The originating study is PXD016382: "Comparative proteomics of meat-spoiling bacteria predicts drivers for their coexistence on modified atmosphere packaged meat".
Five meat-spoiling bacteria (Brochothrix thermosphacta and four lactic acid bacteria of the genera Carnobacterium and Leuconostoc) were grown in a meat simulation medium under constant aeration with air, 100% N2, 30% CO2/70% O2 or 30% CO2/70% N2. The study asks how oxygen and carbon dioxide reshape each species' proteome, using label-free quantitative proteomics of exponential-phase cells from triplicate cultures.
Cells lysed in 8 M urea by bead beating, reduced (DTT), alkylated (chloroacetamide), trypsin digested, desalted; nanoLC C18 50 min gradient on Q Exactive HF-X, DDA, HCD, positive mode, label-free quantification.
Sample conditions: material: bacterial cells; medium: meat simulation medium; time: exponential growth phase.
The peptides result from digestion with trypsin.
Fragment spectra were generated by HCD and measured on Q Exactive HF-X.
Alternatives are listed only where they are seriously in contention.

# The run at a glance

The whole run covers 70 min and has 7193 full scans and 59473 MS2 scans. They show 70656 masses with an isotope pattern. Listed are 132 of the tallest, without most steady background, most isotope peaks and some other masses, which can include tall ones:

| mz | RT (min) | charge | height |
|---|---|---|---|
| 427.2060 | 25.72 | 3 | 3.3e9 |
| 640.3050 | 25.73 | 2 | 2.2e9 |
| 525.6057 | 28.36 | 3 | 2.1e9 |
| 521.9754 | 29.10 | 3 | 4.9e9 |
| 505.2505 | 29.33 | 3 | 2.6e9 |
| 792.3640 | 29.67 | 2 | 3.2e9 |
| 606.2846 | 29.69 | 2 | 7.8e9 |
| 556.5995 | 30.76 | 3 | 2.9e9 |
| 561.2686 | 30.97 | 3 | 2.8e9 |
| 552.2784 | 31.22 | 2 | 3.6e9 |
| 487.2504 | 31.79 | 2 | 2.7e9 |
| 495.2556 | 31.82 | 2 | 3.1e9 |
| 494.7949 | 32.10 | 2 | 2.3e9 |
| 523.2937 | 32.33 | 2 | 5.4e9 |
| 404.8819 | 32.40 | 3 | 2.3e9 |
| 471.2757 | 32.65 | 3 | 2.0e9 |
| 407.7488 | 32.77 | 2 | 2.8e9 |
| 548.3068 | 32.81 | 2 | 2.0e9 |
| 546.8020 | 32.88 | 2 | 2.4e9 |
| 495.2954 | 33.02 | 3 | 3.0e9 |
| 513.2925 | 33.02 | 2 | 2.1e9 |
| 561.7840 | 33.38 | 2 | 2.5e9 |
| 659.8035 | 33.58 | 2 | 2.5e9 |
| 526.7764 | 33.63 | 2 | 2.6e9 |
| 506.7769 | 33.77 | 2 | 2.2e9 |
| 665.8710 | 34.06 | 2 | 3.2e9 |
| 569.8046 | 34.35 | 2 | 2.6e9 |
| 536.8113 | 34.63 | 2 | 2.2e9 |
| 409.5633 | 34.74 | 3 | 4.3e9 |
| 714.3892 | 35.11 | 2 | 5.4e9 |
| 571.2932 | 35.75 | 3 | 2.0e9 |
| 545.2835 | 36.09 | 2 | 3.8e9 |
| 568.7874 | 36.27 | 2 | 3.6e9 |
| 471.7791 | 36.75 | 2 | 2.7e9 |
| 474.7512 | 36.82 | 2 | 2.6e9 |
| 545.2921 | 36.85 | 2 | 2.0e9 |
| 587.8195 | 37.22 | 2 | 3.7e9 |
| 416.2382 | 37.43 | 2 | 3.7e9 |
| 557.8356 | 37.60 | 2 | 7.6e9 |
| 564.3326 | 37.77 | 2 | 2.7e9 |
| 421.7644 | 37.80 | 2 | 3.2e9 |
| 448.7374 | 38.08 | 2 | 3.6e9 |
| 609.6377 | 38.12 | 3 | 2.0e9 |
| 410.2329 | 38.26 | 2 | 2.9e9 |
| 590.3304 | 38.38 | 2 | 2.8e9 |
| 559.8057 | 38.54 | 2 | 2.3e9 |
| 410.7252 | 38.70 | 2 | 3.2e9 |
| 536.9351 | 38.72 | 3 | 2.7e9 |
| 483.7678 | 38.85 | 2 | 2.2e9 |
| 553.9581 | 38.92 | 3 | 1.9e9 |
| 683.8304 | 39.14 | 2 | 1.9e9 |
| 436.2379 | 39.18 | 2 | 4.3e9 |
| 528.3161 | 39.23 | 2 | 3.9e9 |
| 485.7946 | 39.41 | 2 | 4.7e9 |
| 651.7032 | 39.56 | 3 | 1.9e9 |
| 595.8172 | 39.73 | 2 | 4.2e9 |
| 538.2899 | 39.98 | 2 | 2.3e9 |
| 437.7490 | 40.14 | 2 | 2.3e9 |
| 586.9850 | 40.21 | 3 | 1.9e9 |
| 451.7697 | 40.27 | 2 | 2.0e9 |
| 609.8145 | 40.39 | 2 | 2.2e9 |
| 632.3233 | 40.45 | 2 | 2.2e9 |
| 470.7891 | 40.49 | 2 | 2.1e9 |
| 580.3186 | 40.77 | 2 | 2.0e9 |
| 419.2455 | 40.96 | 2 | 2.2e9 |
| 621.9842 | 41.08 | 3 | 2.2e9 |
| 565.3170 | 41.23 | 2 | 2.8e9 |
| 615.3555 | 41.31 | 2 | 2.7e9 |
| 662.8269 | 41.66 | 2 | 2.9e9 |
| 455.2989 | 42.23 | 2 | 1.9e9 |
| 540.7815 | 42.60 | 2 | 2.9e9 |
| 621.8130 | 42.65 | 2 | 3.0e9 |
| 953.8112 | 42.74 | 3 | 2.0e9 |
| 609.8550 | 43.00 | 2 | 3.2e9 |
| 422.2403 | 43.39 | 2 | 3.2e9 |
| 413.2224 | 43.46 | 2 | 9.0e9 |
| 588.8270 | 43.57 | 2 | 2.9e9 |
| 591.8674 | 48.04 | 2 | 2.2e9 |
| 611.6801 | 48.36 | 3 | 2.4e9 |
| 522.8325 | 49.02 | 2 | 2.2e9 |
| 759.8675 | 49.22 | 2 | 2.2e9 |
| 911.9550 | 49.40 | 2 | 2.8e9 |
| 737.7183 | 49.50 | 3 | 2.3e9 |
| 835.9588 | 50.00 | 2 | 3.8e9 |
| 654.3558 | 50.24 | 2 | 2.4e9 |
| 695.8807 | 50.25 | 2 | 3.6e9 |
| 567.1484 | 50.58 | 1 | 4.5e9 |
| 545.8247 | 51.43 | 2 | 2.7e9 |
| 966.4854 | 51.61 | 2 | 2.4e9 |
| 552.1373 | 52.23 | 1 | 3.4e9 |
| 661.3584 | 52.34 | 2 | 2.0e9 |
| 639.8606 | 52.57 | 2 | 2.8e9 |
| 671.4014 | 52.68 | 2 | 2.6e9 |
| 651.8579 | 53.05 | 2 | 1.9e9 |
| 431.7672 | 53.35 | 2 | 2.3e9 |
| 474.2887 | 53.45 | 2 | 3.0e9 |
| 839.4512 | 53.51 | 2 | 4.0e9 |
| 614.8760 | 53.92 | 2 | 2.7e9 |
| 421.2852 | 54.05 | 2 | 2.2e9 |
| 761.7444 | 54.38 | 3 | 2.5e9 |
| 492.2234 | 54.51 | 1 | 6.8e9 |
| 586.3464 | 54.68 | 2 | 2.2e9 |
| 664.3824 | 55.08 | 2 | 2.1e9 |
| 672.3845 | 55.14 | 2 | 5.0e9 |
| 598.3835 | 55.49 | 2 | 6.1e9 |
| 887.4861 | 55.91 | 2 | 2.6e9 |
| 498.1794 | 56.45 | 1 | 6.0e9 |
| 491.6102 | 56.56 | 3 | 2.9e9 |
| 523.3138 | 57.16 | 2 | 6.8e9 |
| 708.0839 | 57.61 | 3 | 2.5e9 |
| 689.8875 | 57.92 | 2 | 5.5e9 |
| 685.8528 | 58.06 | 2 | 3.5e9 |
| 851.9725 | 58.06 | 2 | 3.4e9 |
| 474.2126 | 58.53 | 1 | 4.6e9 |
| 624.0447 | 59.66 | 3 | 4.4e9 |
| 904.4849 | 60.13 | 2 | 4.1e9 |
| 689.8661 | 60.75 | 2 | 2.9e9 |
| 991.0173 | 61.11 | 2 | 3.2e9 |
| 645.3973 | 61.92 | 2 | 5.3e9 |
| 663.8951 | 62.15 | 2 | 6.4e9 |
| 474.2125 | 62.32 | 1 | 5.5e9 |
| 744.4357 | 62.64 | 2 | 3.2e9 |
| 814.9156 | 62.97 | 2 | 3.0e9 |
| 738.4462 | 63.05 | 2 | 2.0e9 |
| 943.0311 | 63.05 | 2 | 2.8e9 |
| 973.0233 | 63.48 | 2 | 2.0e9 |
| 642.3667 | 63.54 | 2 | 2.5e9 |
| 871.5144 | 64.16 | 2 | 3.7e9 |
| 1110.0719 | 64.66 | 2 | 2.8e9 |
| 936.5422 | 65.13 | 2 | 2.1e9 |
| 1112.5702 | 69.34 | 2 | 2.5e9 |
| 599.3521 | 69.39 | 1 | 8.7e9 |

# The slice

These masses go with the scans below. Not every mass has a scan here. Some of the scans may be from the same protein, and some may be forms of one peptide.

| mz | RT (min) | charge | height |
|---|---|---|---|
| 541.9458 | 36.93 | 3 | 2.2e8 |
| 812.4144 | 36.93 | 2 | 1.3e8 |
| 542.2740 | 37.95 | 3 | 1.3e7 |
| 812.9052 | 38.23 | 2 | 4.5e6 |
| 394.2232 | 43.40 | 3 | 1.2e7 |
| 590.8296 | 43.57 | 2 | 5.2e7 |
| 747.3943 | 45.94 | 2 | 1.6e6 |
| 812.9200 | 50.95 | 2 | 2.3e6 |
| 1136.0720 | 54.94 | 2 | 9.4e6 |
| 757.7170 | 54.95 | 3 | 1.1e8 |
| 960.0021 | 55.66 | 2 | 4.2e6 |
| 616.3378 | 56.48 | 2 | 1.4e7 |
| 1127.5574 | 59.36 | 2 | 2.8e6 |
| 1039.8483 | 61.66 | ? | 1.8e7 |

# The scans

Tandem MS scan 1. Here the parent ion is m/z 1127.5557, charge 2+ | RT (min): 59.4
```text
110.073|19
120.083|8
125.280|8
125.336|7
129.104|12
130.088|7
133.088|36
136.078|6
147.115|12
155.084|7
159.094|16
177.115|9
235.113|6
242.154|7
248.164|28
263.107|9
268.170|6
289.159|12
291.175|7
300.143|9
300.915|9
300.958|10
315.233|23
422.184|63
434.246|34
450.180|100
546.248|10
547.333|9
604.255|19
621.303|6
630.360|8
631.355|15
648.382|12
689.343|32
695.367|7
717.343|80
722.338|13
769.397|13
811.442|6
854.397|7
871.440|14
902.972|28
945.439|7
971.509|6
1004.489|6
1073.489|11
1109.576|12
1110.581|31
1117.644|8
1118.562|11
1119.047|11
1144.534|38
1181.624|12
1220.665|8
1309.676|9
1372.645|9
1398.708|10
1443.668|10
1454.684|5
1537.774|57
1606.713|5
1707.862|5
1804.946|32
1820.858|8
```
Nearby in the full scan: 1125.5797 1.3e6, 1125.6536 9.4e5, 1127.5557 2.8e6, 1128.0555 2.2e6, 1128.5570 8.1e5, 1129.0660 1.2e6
What it could be:
#1 AN[Ammonia-loss]SGHPGLPMGAAPMAYTLWTK (0.70)
Protein: Transketolase (tkt, A0AAW8R8E8), if the peptide is right
Fragment matches: 147.115 = y1 +K, 248.164 = y2 +T, 434.246 = y3 +W, 547.333 = y4 +L, 648.382 = y5 +T, 811.442 = y6 +Y, 1110.581 = y9 +PMA, 1181.624 = y10 +A, 1309.676 = y12 +GA, 1537.774 = y14 +PM, 769.397 = y14 2+, 1804.946 = y17 +PGL, 902.972 = y17 2+, 971.509 = y18 2+ +H, 450.180 = b5, 604.255 = b7 +PG, 717.343 = b8 +L, 945.439 = b10 +PM, 1073.489 = b12 +GA, 1144.534 = b13 +A, 621.303 = b14 2+ +P, 1372.645 = b15 +M, 1443.668 = b16 +A, 722.338 = b16 2+, 854.397 = b18 2+ +YT, 1820.858 = b19 +L, 129.104 = y1-H2O, 130.088 = y1-NH3, 631.355 = y5-NH3, 422.184 = a5, 689.343 = a8, 1118.562 = precursor-H2O 2+, 1119.047 = precursor-NH3 2+, 155.084 = internal PG, 235.113 = internal AY, 268.170 = internal PGL, 300.143 = internal APM, 110.073 = immonium H, 136.078 = immonium Y, 159.094 = immonium W

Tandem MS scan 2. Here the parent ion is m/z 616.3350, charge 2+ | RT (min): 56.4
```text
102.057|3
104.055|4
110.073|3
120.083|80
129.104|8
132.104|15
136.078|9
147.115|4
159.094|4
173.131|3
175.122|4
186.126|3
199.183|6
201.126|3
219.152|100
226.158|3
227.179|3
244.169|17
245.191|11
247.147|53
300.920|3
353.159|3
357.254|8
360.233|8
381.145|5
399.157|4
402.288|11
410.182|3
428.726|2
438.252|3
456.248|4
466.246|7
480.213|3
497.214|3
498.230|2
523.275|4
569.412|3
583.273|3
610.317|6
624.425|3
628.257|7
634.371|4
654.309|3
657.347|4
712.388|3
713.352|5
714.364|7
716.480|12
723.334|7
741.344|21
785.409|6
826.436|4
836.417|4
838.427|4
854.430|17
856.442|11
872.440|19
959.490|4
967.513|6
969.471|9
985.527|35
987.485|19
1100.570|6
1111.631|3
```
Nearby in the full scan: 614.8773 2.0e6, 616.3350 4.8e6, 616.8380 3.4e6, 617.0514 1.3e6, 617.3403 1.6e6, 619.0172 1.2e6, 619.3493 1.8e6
What it could be:
#1 FVLSAGHGSMLL (0.99)
Protein: Transketolase (tkt, A0AAW8R8E8)
Fragment matches: 132.104 = y1 +L, 245.191 = y2 +L, 657.347 = y6, 714.364 = y7 +G, 785.409 = y8 +A, 872.440 = y9 +S, 985.527 = y10 +L, 247.147 = b2 +FV, 360.233 = b3 +L, 712.388 = b7, 856.442 = b9 +GS, 428.726 = b9 2+, 987.485 = b10 +M, 1100.570 = b11 +L, 227.179 = y2-H2O, 854.430 = y9-H2O, 967.513 = y10-H2O, 838.427 = b9-H2O, 969.471 = b10-H2O, 219.152 = a2, 959.490 = a10, 173.131 = internal LS-CO, 201.126 = internal LS, 353.159 = internal SAGH, 104.055 = immonium M, 110.073 = immonium H, 120.083 = immonium F

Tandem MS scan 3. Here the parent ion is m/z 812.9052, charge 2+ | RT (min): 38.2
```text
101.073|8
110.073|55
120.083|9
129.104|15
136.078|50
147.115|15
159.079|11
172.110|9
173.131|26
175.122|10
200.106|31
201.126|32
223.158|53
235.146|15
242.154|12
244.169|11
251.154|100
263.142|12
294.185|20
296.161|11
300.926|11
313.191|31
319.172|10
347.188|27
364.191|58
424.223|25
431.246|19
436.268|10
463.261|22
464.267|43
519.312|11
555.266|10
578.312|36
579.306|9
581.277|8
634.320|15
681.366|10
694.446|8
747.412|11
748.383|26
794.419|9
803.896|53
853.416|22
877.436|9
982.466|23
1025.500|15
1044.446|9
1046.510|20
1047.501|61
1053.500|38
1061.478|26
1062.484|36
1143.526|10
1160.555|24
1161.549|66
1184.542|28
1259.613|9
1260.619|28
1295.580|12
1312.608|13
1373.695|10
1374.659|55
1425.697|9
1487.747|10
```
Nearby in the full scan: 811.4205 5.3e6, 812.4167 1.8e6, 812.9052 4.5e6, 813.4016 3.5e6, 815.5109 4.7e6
What it could be:
#1 HLNVNPSN[Deamidated]SSWVNR (0.95)
Protein: Transketolase (tkt, A0AAW8R8E8)
Fragment matches: 175.122 = y1 +R, 748.383 = y6, 1047.501 = y9 +PSN[Deamidated], 1161.549 = y10 +N, 581.277 = y10 2+, 1260.619 = y11 +V, 1374.659 = y12 +N, 1487.747 = y13 +L, 251.154 = b2 +HL, 464.267 = b4 +NV, 578.312 = b5 +N, 877.436 = b8 +PSN[Deamidated], 1143.526 = y10-H2O, 347.188 = b3-H2O, 223.158 = a2, 803.896 = precursor-H2O 2+, 110.073 = immonium H

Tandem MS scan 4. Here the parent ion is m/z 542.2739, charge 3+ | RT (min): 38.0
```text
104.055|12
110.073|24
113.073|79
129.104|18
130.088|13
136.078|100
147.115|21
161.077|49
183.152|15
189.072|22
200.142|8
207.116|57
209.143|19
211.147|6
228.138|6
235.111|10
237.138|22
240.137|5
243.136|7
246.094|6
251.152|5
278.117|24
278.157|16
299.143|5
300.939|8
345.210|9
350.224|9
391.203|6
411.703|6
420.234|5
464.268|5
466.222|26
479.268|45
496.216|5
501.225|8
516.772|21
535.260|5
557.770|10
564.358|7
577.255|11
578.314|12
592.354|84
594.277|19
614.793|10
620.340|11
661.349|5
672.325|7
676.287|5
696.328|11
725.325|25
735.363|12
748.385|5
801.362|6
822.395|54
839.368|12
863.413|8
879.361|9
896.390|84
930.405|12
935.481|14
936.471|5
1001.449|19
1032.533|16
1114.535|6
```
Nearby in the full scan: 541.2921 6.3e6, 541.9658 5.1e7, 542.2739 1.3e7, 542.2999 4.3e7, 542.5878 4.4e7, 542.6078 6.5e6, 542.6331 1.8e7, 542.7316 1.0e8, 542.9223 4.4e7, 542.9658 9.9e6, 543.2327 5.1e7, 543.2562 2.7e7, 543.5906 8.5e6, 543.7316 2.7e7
The same neutral mass as scan 3, at another charge and at about the same time. The peaks in common include scan 3's b2, b4, b5 and y6.
What it could be:
#1 HLNVNPSN[Deamidated]SSWVNR (0.75)
Protein: Transketolase (tkt, A0AAW8R8E8), if the peptide is right
Fragment matches: 661.349 = y5, 748.385 = y6 +S, 863.413 = y7 +N[Deamidated], 251.152 = b2 +HL, 464.268 = b4 +NV, 578.314 = b5 +N, 735.363 = y13-H2O 2+, 110.073 = immonium H

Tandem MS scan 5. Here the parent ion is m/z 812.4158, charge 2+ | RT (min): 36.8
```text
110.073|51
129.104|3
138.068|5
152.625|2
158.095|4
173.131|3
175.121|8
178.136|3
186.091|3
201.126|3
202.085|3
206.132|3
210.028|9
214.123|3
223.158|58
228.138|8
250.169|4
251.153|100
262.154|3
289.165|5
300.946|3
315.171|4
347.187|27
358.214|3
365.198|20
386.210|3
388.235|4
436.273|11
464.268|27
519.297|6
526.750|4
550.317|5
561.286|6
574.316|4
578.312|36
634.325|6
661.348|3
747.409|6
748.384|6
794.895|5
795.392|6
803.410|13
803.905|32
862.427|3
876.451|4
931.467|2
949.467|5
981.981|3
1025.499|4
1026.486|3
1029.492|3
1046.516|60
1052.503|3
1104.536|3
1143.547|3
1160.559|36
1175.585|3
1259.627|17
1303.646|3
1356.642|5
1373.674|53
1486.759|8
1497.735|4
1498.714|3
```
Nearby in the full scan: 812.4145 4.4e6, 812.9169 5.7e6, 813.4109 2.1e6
Against scan 3, this peptide measures about 0.98 Da lighter. The peaks in common include scan 3's b2, b4, b5, y1 and y6. Shifted by that mass: scan 3's b8 to 876.451, y9 to 1046.516, y10 to 1160.559, y11 to 1259.627, y12 to 1373.674.
What it could be:
#1 HLNVNPSNSSWVNR (0.99)
Protein: Transketolase (tkt, A0AAW8R8E8)
Fragment matches: 175.121 = y1 +R, 289.165 = y2 +N, 388.235 = y3 +V, 574.316 = y4 +W, 661.348 = y5 +S, 748.384 = y6 +S, 862.427 = y7 +N, 949.467 = y8 +S, 1046.516 = y9 +P, 1160.559 = y10 +N, 1259.627 = y11 +V, 1373.674 = y12 +N, 1486.759 = y13 +L, 251.153 = b2 +HL, 365.198 = b3 +N, 464.268 = b4 +V, 578.312 = b5 +N, 876.451 = b8 +PSN, 158.095 = y1-NH3, 1029.492 = y9-NH3, 1356.642 = y12-NH3, 347.187 = b3-H2O, 561.286 = b5-NH3, 223.158 = a2, 436.273 = a4, 550.317 = a5, 803.410 = precursor-H2O 2+, 803.905 = precursor-NH3 2+, 202.085 = internal SN, 214.123 = internal NV, 228.138 = internal LN, 110.073 = immonium H

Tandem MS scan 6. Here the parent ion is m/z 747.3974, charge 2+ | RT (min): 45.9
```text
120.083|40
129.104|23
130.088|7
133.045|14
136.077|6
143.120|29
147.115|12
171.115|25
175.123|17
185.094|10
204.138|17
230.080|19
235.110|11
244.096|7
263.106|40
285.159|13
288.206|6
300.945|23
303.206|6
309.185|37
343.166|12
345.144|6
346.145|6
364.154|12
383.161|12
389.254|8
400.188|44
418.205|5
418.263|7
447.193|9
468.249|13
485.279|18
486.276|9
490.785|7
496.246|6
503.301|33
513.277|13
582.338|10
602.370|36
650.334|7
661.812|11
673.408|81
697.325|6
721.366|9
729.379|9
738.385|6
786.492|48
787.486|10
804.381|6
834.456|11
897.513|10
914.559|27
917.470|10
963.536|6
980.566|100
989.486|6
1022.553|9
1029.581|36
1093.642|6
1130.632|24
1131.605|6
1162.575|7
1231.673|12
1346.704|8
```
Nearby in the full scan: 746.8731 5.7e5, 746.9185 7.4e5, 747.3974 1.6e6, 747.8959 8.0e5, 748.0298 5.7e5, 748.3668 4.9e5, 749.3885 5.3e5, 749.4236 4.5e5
What it could be:
#1 FDTTDQLAVNTIR (0.99)
Protein: Transketolase (tkt, A0AAW8R8E8)
Fragment matches: 175.123 = y1 +R, 288.206 = y2 +I, 389.254 = y3 +T, 503.301 = y4 +N, 602.370 = y5 +V, 673.408 = y6 +A, 786.492 = y7 +L, 914.559 = y8 +Q, 1029.581 = y9 +D, 1130.632 = y10 +T, 1231.673 = y11 +T, 1346.704 = y12 +D, 263.106 = b2 +FD, 364.154 = b3 +T, 486.276 = y4-NH3, 346.145 = b3-H2O, 447.193 = b4-H2O, 235.110 = a2, 738.385 = precursor-H2O 2+, 143.120 = internal AV-CO, 171.115 = internal AV, 244.096 = internal DQ, 285.159 = internal AVN, 345.144 = internal TDQ, 120.083 = immonium F

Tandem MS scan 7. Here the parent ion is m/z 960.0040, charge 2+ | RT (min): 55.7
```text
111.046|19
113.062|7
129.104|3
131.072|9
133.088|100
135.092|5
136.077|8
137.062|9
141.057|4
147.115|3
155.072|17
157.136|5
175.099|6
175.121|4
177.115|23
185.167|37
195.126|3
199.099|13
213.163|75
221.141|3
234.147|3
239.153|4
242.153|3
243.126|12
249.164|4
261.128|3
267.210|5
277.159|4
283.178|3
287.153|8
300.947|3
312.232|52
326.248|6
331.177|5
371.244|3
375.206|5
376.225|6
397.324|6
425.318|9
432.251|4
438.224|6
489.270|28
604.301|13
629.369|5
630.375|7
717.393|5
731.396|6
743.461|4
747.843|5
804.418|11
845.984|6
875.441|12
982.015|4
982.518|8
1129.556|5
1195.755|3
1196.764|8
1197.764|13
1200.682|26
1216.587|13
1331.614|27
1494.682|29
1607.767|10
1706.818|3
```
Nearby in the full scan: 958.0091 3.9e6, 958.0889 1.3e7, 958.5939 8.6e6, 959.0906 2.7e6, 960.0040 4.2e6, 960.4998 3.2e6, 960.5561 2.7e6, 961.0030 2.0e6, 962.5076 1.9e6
What it could be:
#1 LVVLYDSN[Ammonia-loss]DISLDGPTSK (0.70)
Protein: Transketolase (tkt, A0AAW8R8E8), if the peptide is right
Fragment matches: 147.115 = y1 +K, 234.147 = y2 +S, 432.251 = y4 +PT, 489.270 = y5 +G, 604.301 = y6 +D, 717.393 = y7 +L, 804.418 = y8 +S, 1129.556 = y11 +N[Ammonia-loss]DI, 1216.587 = y12 +S, 1331.614 = y13 +D, 1494.682 = y14 +Y, 747.843 = y14 2+, 1607.767 = y15 +L, 213.163 = b2 +LV, 312.232 = b3 +V, 425.318 = b4 +L, 129.104 = y1-H2O, 185.167 = a2, 397.324 = a4, 249.164 = internal LY-CO, 277.159 = internal LY, 376.225 = internal VLY, 136.077 = immonium Y

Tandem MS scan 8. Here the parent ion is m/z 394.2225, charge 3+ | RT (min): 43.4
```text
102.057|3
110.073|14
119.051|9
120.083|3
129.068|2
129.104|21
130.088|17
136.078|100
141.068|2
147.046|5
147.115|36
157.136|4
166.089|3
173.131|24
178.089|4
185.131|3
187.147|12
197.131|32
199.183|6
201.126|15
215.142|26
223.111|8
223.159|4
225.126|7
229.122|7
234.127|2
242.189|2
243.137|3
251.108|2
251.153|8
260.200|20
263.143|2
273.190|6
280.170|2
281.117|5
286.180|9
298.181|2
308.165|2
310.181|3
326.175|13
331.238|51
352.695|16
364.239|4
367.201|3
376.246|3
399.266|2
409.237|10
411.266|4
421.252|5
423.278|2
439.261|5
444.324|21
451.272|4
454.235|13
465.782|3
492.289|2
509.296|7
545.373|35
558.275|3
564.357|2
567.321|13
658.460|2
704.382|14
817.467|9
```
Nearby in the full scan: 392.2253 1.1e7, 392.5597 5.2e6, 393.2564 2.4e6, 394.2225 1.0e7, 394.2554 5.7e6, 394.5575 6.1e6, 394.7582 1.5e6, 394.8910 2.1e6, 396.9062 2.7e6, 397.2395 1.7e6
What it could be:
#1 YSLLHLSGYK (0.99)
Protein: Transketolase (tkt, A0AAW8R8E8)
Fragment matches: 147.115 = y1 +K, 310.181 = y2 +Y, 367.201 = y3 +G, 454.235 = y4 +S, 567.321 = y5 +L, 704.382 = y6 +H, 352.695 = y6 2+, 817.467 = y7 +L, 409.237 = y7 2+, 465.782 = y8 2+ +L, 509.296 = y9 2+ +S, 251.108 = b2 +YS, 129.104 = y1-H2O, 130.088 = y1-NH3, 223.111 = a2, 364.239 = internal LLH, 451.272 = internal SLLH, 110.073 = immonium H, 136.078 = immonium Y

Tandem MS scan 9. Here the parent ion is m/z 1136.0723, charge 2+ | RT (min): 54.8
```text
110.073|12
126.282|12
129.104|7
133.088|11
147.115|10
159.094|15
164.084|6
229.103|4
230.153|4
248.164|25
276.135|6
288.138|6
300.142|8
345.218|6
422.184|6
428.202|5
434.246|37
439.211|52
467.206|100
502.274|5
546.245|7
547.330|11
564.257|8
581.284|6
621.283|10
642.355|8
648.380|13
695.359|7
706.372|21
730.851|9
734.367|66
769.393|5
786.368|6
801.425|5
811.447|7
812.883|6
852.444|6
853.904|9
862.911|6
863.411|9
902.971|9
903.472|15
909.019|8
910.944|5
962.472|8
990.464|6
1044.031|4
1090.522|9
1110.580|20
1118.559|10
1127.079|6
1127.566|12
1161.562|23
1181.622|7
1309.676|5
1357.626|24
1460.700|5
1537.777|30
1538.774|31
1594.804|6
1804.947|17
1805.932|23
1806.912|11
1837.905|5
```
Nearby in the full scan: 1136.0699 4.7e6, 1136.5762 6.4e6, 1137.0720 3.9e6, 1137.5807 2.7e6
What it could be:
#1 ANSGHPGLPMGAAPMAYTLWTK (0.99)
Protein: Transketolase (tkt, A0AAW8R8E8)
Fragment matches: 147.115 = y1 +K, 248.164 = y2 +T, 434.246 = y3 +W, 547.330 = y4 +L, 648.380 = y5 +T, 811.447 = y6 +Y, 1110.580 = y9 +PMA, 1181.622 = y10 +A, 1309.676 = y12 +GA, 1537.777 = y14 +PM, 769.393 = y14 2+, 1804.947 = y17 +PGL, 902.971 = y17 2+, 467.206 = b5, 564.257 = b6 +P, 621.283 = b7 +G, 734.367 = b8 +L, 962.472 = b10 +PM, 1090.522 = b12 +GA, 1161.562 = b13 +A, 581.284 = b13 2+, 1460.700 = b16 +PMA, 730.851 = b16 2+, 862.911 = b18 2+ +YT, 1837.905 = b19 +L, 129.104 = y1-H2O, 230.153 = y2-H2O, 546.245 = b6-H2O, 853.904 = b18-H2O 2+, 910.944 = b19-NH3 2+, 439.211 = a5, 706.372 = a8, 1127.566 = precursor-NH3 2+, 229.103 = internal PM, 288.138 = internal WT, 300.142 = internal APM, 428.202 = internal PMGAA, 110.073 = immonium H, 159.094 = immonium W, 863.411 = b18 2+ 13C, 903.472 = y17 2+ 13C, 1538.774 = y14 13C
Apparently also in the isolation window: LTWTLADIPENGSETPAEPTK, 2+, precursor 1135.58. Ions: 345.218 = y3, 502.274 = b4, 642.355 = y6, 801.425 = b7

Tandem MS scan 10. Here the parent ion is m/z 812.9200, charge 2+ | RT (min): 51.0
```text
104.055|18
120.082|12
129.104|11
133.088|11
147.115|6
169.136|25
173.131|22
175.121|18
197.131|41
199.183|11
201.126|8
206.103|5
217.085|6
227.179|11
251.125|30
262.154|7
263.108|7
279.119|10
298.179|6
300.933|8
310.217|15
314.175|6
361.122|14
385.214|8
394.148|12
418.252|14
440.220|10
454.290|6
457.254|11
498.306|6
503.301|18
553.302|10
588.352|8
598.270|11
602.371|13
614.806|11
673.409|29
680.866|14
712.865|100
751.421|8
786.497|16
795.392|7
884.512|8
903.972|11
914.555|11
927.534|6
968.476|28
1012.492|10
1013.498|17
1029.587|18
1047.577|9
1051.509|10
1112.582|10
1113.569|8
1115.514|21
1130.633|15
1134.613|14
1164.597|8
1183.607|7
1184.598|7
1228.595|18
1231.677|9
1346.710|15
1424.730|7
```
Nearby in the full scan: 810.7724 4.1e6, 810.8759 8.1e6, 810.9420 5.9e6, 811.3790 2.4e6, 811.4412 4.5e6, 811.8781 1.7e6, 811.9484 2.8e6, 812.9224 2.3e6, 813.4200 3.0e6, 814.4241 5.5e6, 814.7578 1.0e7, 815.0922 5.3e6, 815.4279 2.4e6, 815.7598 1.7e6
Against scan 6, this peptide measures about 131.05 Da heavier. The peaks in common include scan 6's y5, y6, y7, y8, y9, y10, y11 and y12. Moved by the same mass: scan 6's b2 to 394.148 (b3 here).
What it could be:
#1 MFDTTDQLAVNTIR (0.90)
Protein: Transketolase (tkt, A0AAW8R8E8)
Fragment matches: 175.121 = y1 +R, 503.301 = y4 +NTI, 602.371 = y5 +V, 673.409 = y6 +A, 786.497 = y7 +L, 914.555 = y8 +Q, 1029.587 = y9 +D, 1130.633 = y10 +T, 1231.677 = y11 +T, 1346.710 = y12 +D, 279.119 = b2 +MF, 394.148 = b3 +D, 251.125 = a2, 104.055 = immonium M, 120.082 = immonium F

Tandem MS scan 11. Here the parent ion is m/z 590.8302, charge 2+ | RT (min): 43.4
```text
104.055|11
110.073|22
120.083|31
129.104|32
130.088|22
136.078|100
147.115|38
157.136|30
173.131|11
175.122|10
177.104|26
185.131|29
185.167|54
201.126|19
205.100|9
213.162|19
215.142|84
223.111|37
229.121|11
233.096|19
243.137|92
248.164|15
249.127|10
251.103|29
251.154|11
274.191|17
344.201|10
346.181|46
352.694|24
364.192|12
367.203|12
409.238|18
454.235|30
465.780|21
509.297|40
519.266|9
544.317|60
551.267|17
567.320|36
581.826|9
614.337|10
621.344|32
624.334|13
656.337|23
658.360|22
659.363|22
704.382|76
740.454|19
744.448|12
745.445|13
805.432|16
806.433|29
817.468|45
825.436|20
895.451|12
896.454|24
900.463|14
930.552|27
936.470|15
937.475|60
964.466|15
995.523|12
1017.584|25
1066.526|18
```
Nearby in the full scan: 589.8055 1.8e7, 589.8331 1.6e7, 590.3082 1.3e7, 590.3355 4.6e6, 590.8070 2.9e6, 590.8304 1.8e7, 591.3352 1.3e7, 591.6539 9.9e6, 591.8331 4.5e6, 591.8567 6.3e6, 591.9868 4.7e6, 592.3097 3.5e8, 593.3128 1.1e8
Same neutral mass as scan 8, in a different charge state and at about the same time. The peaks in common include that scan's y4, y5, y6, y6 2+, y7, y7 2+, y8 2+ and y9 2+.
What it could be:
#1 YSLLHLSGYK (0.99)
Protein: Transketolase (tkt, A0AAW8R8E8)
Fragment matches: 147.115 = y1 +K, 367.203 = y3 +GY, 454.235 = y4 +S, 567.320 = y5 +L, 704.382 = y6 +H, 352.694 = y6 2+, 817.468 = y7 +L, 409.238 = y7 2+, 930.552 = y8 +L, 465.780 = y8 2+, 1017.584 = y9 +S, 509.297 = y9 2+, 251.103 = b2 +YS, 364.192 = b3 +L, 614.337 = b5 +LH, 129.104 = y1-H2O, 130.088 = y1-NH3, 233.096 = b2-H2O, 346.181 = b3-H2O, 223.111 = a2, 581.826 = precursor-H2O 2+, 173.131 = internal SL-CO, 201.126 = internal SL, 251.154 = internal LH, 110.073 = immonium H, 136.078 = immonium Y

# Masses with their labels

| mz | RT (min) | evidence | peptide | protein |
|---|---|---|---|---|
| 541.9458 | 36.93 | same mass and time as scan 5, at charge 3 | HLNVNPSNSSWVNR | tkt |
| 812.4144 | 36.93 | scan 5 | HLNVNPSNSSWVNR | tkt |
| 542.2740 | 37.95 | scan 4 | HLNVNPSN[Deamidated]SSWVNR (uncertain) | tkt, if the peptide is right |
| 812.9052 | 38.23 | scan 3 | HLNVNPSN[Deamidated]SSWVNR | tkt |
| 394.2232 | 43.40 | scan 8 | YSLLHLSGYK | tkt |
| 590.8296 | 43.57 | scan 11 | YSLLHLSGYK | tkt |
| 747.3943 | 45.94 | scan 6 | FDTTDQLAVNTIR | tkt |
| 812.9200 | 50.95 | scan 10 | MFDTTDQLAVNTIR | tkt |
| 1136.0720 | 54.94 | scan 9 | ANSGHPGLPMGAAPMAYTLWTK | tkt |
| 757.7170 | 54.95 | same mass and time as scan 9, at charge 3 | ANSGHPGLPMGAAPMAYTLWTK | tkt |
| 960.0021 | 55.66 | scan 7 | LVVLYDSN[Ammonia-loss]DISLDGPTSK (uncertain) | tkt, if the peptide is right |
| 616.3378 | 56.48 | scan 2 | FVLSAGHGSMLL | tkt |
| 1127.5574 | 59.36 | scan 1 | AN[Ammonia-loss]SGHPGLPMGAAPMAYTLWTK (uncertain) | tkt, if the peptide is right |
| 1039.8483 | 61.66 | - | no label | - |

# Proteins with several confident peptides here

- Scans 2, 3, 5, 6, 8, 9, 10 and 11: 6 peptides of Transketolase (tkt, A0AAW8R8E8). These scans cover residues 1-14, 24-59 and 62-83 of its 663 residues. Scans 1, 4 and 7 may belong here too.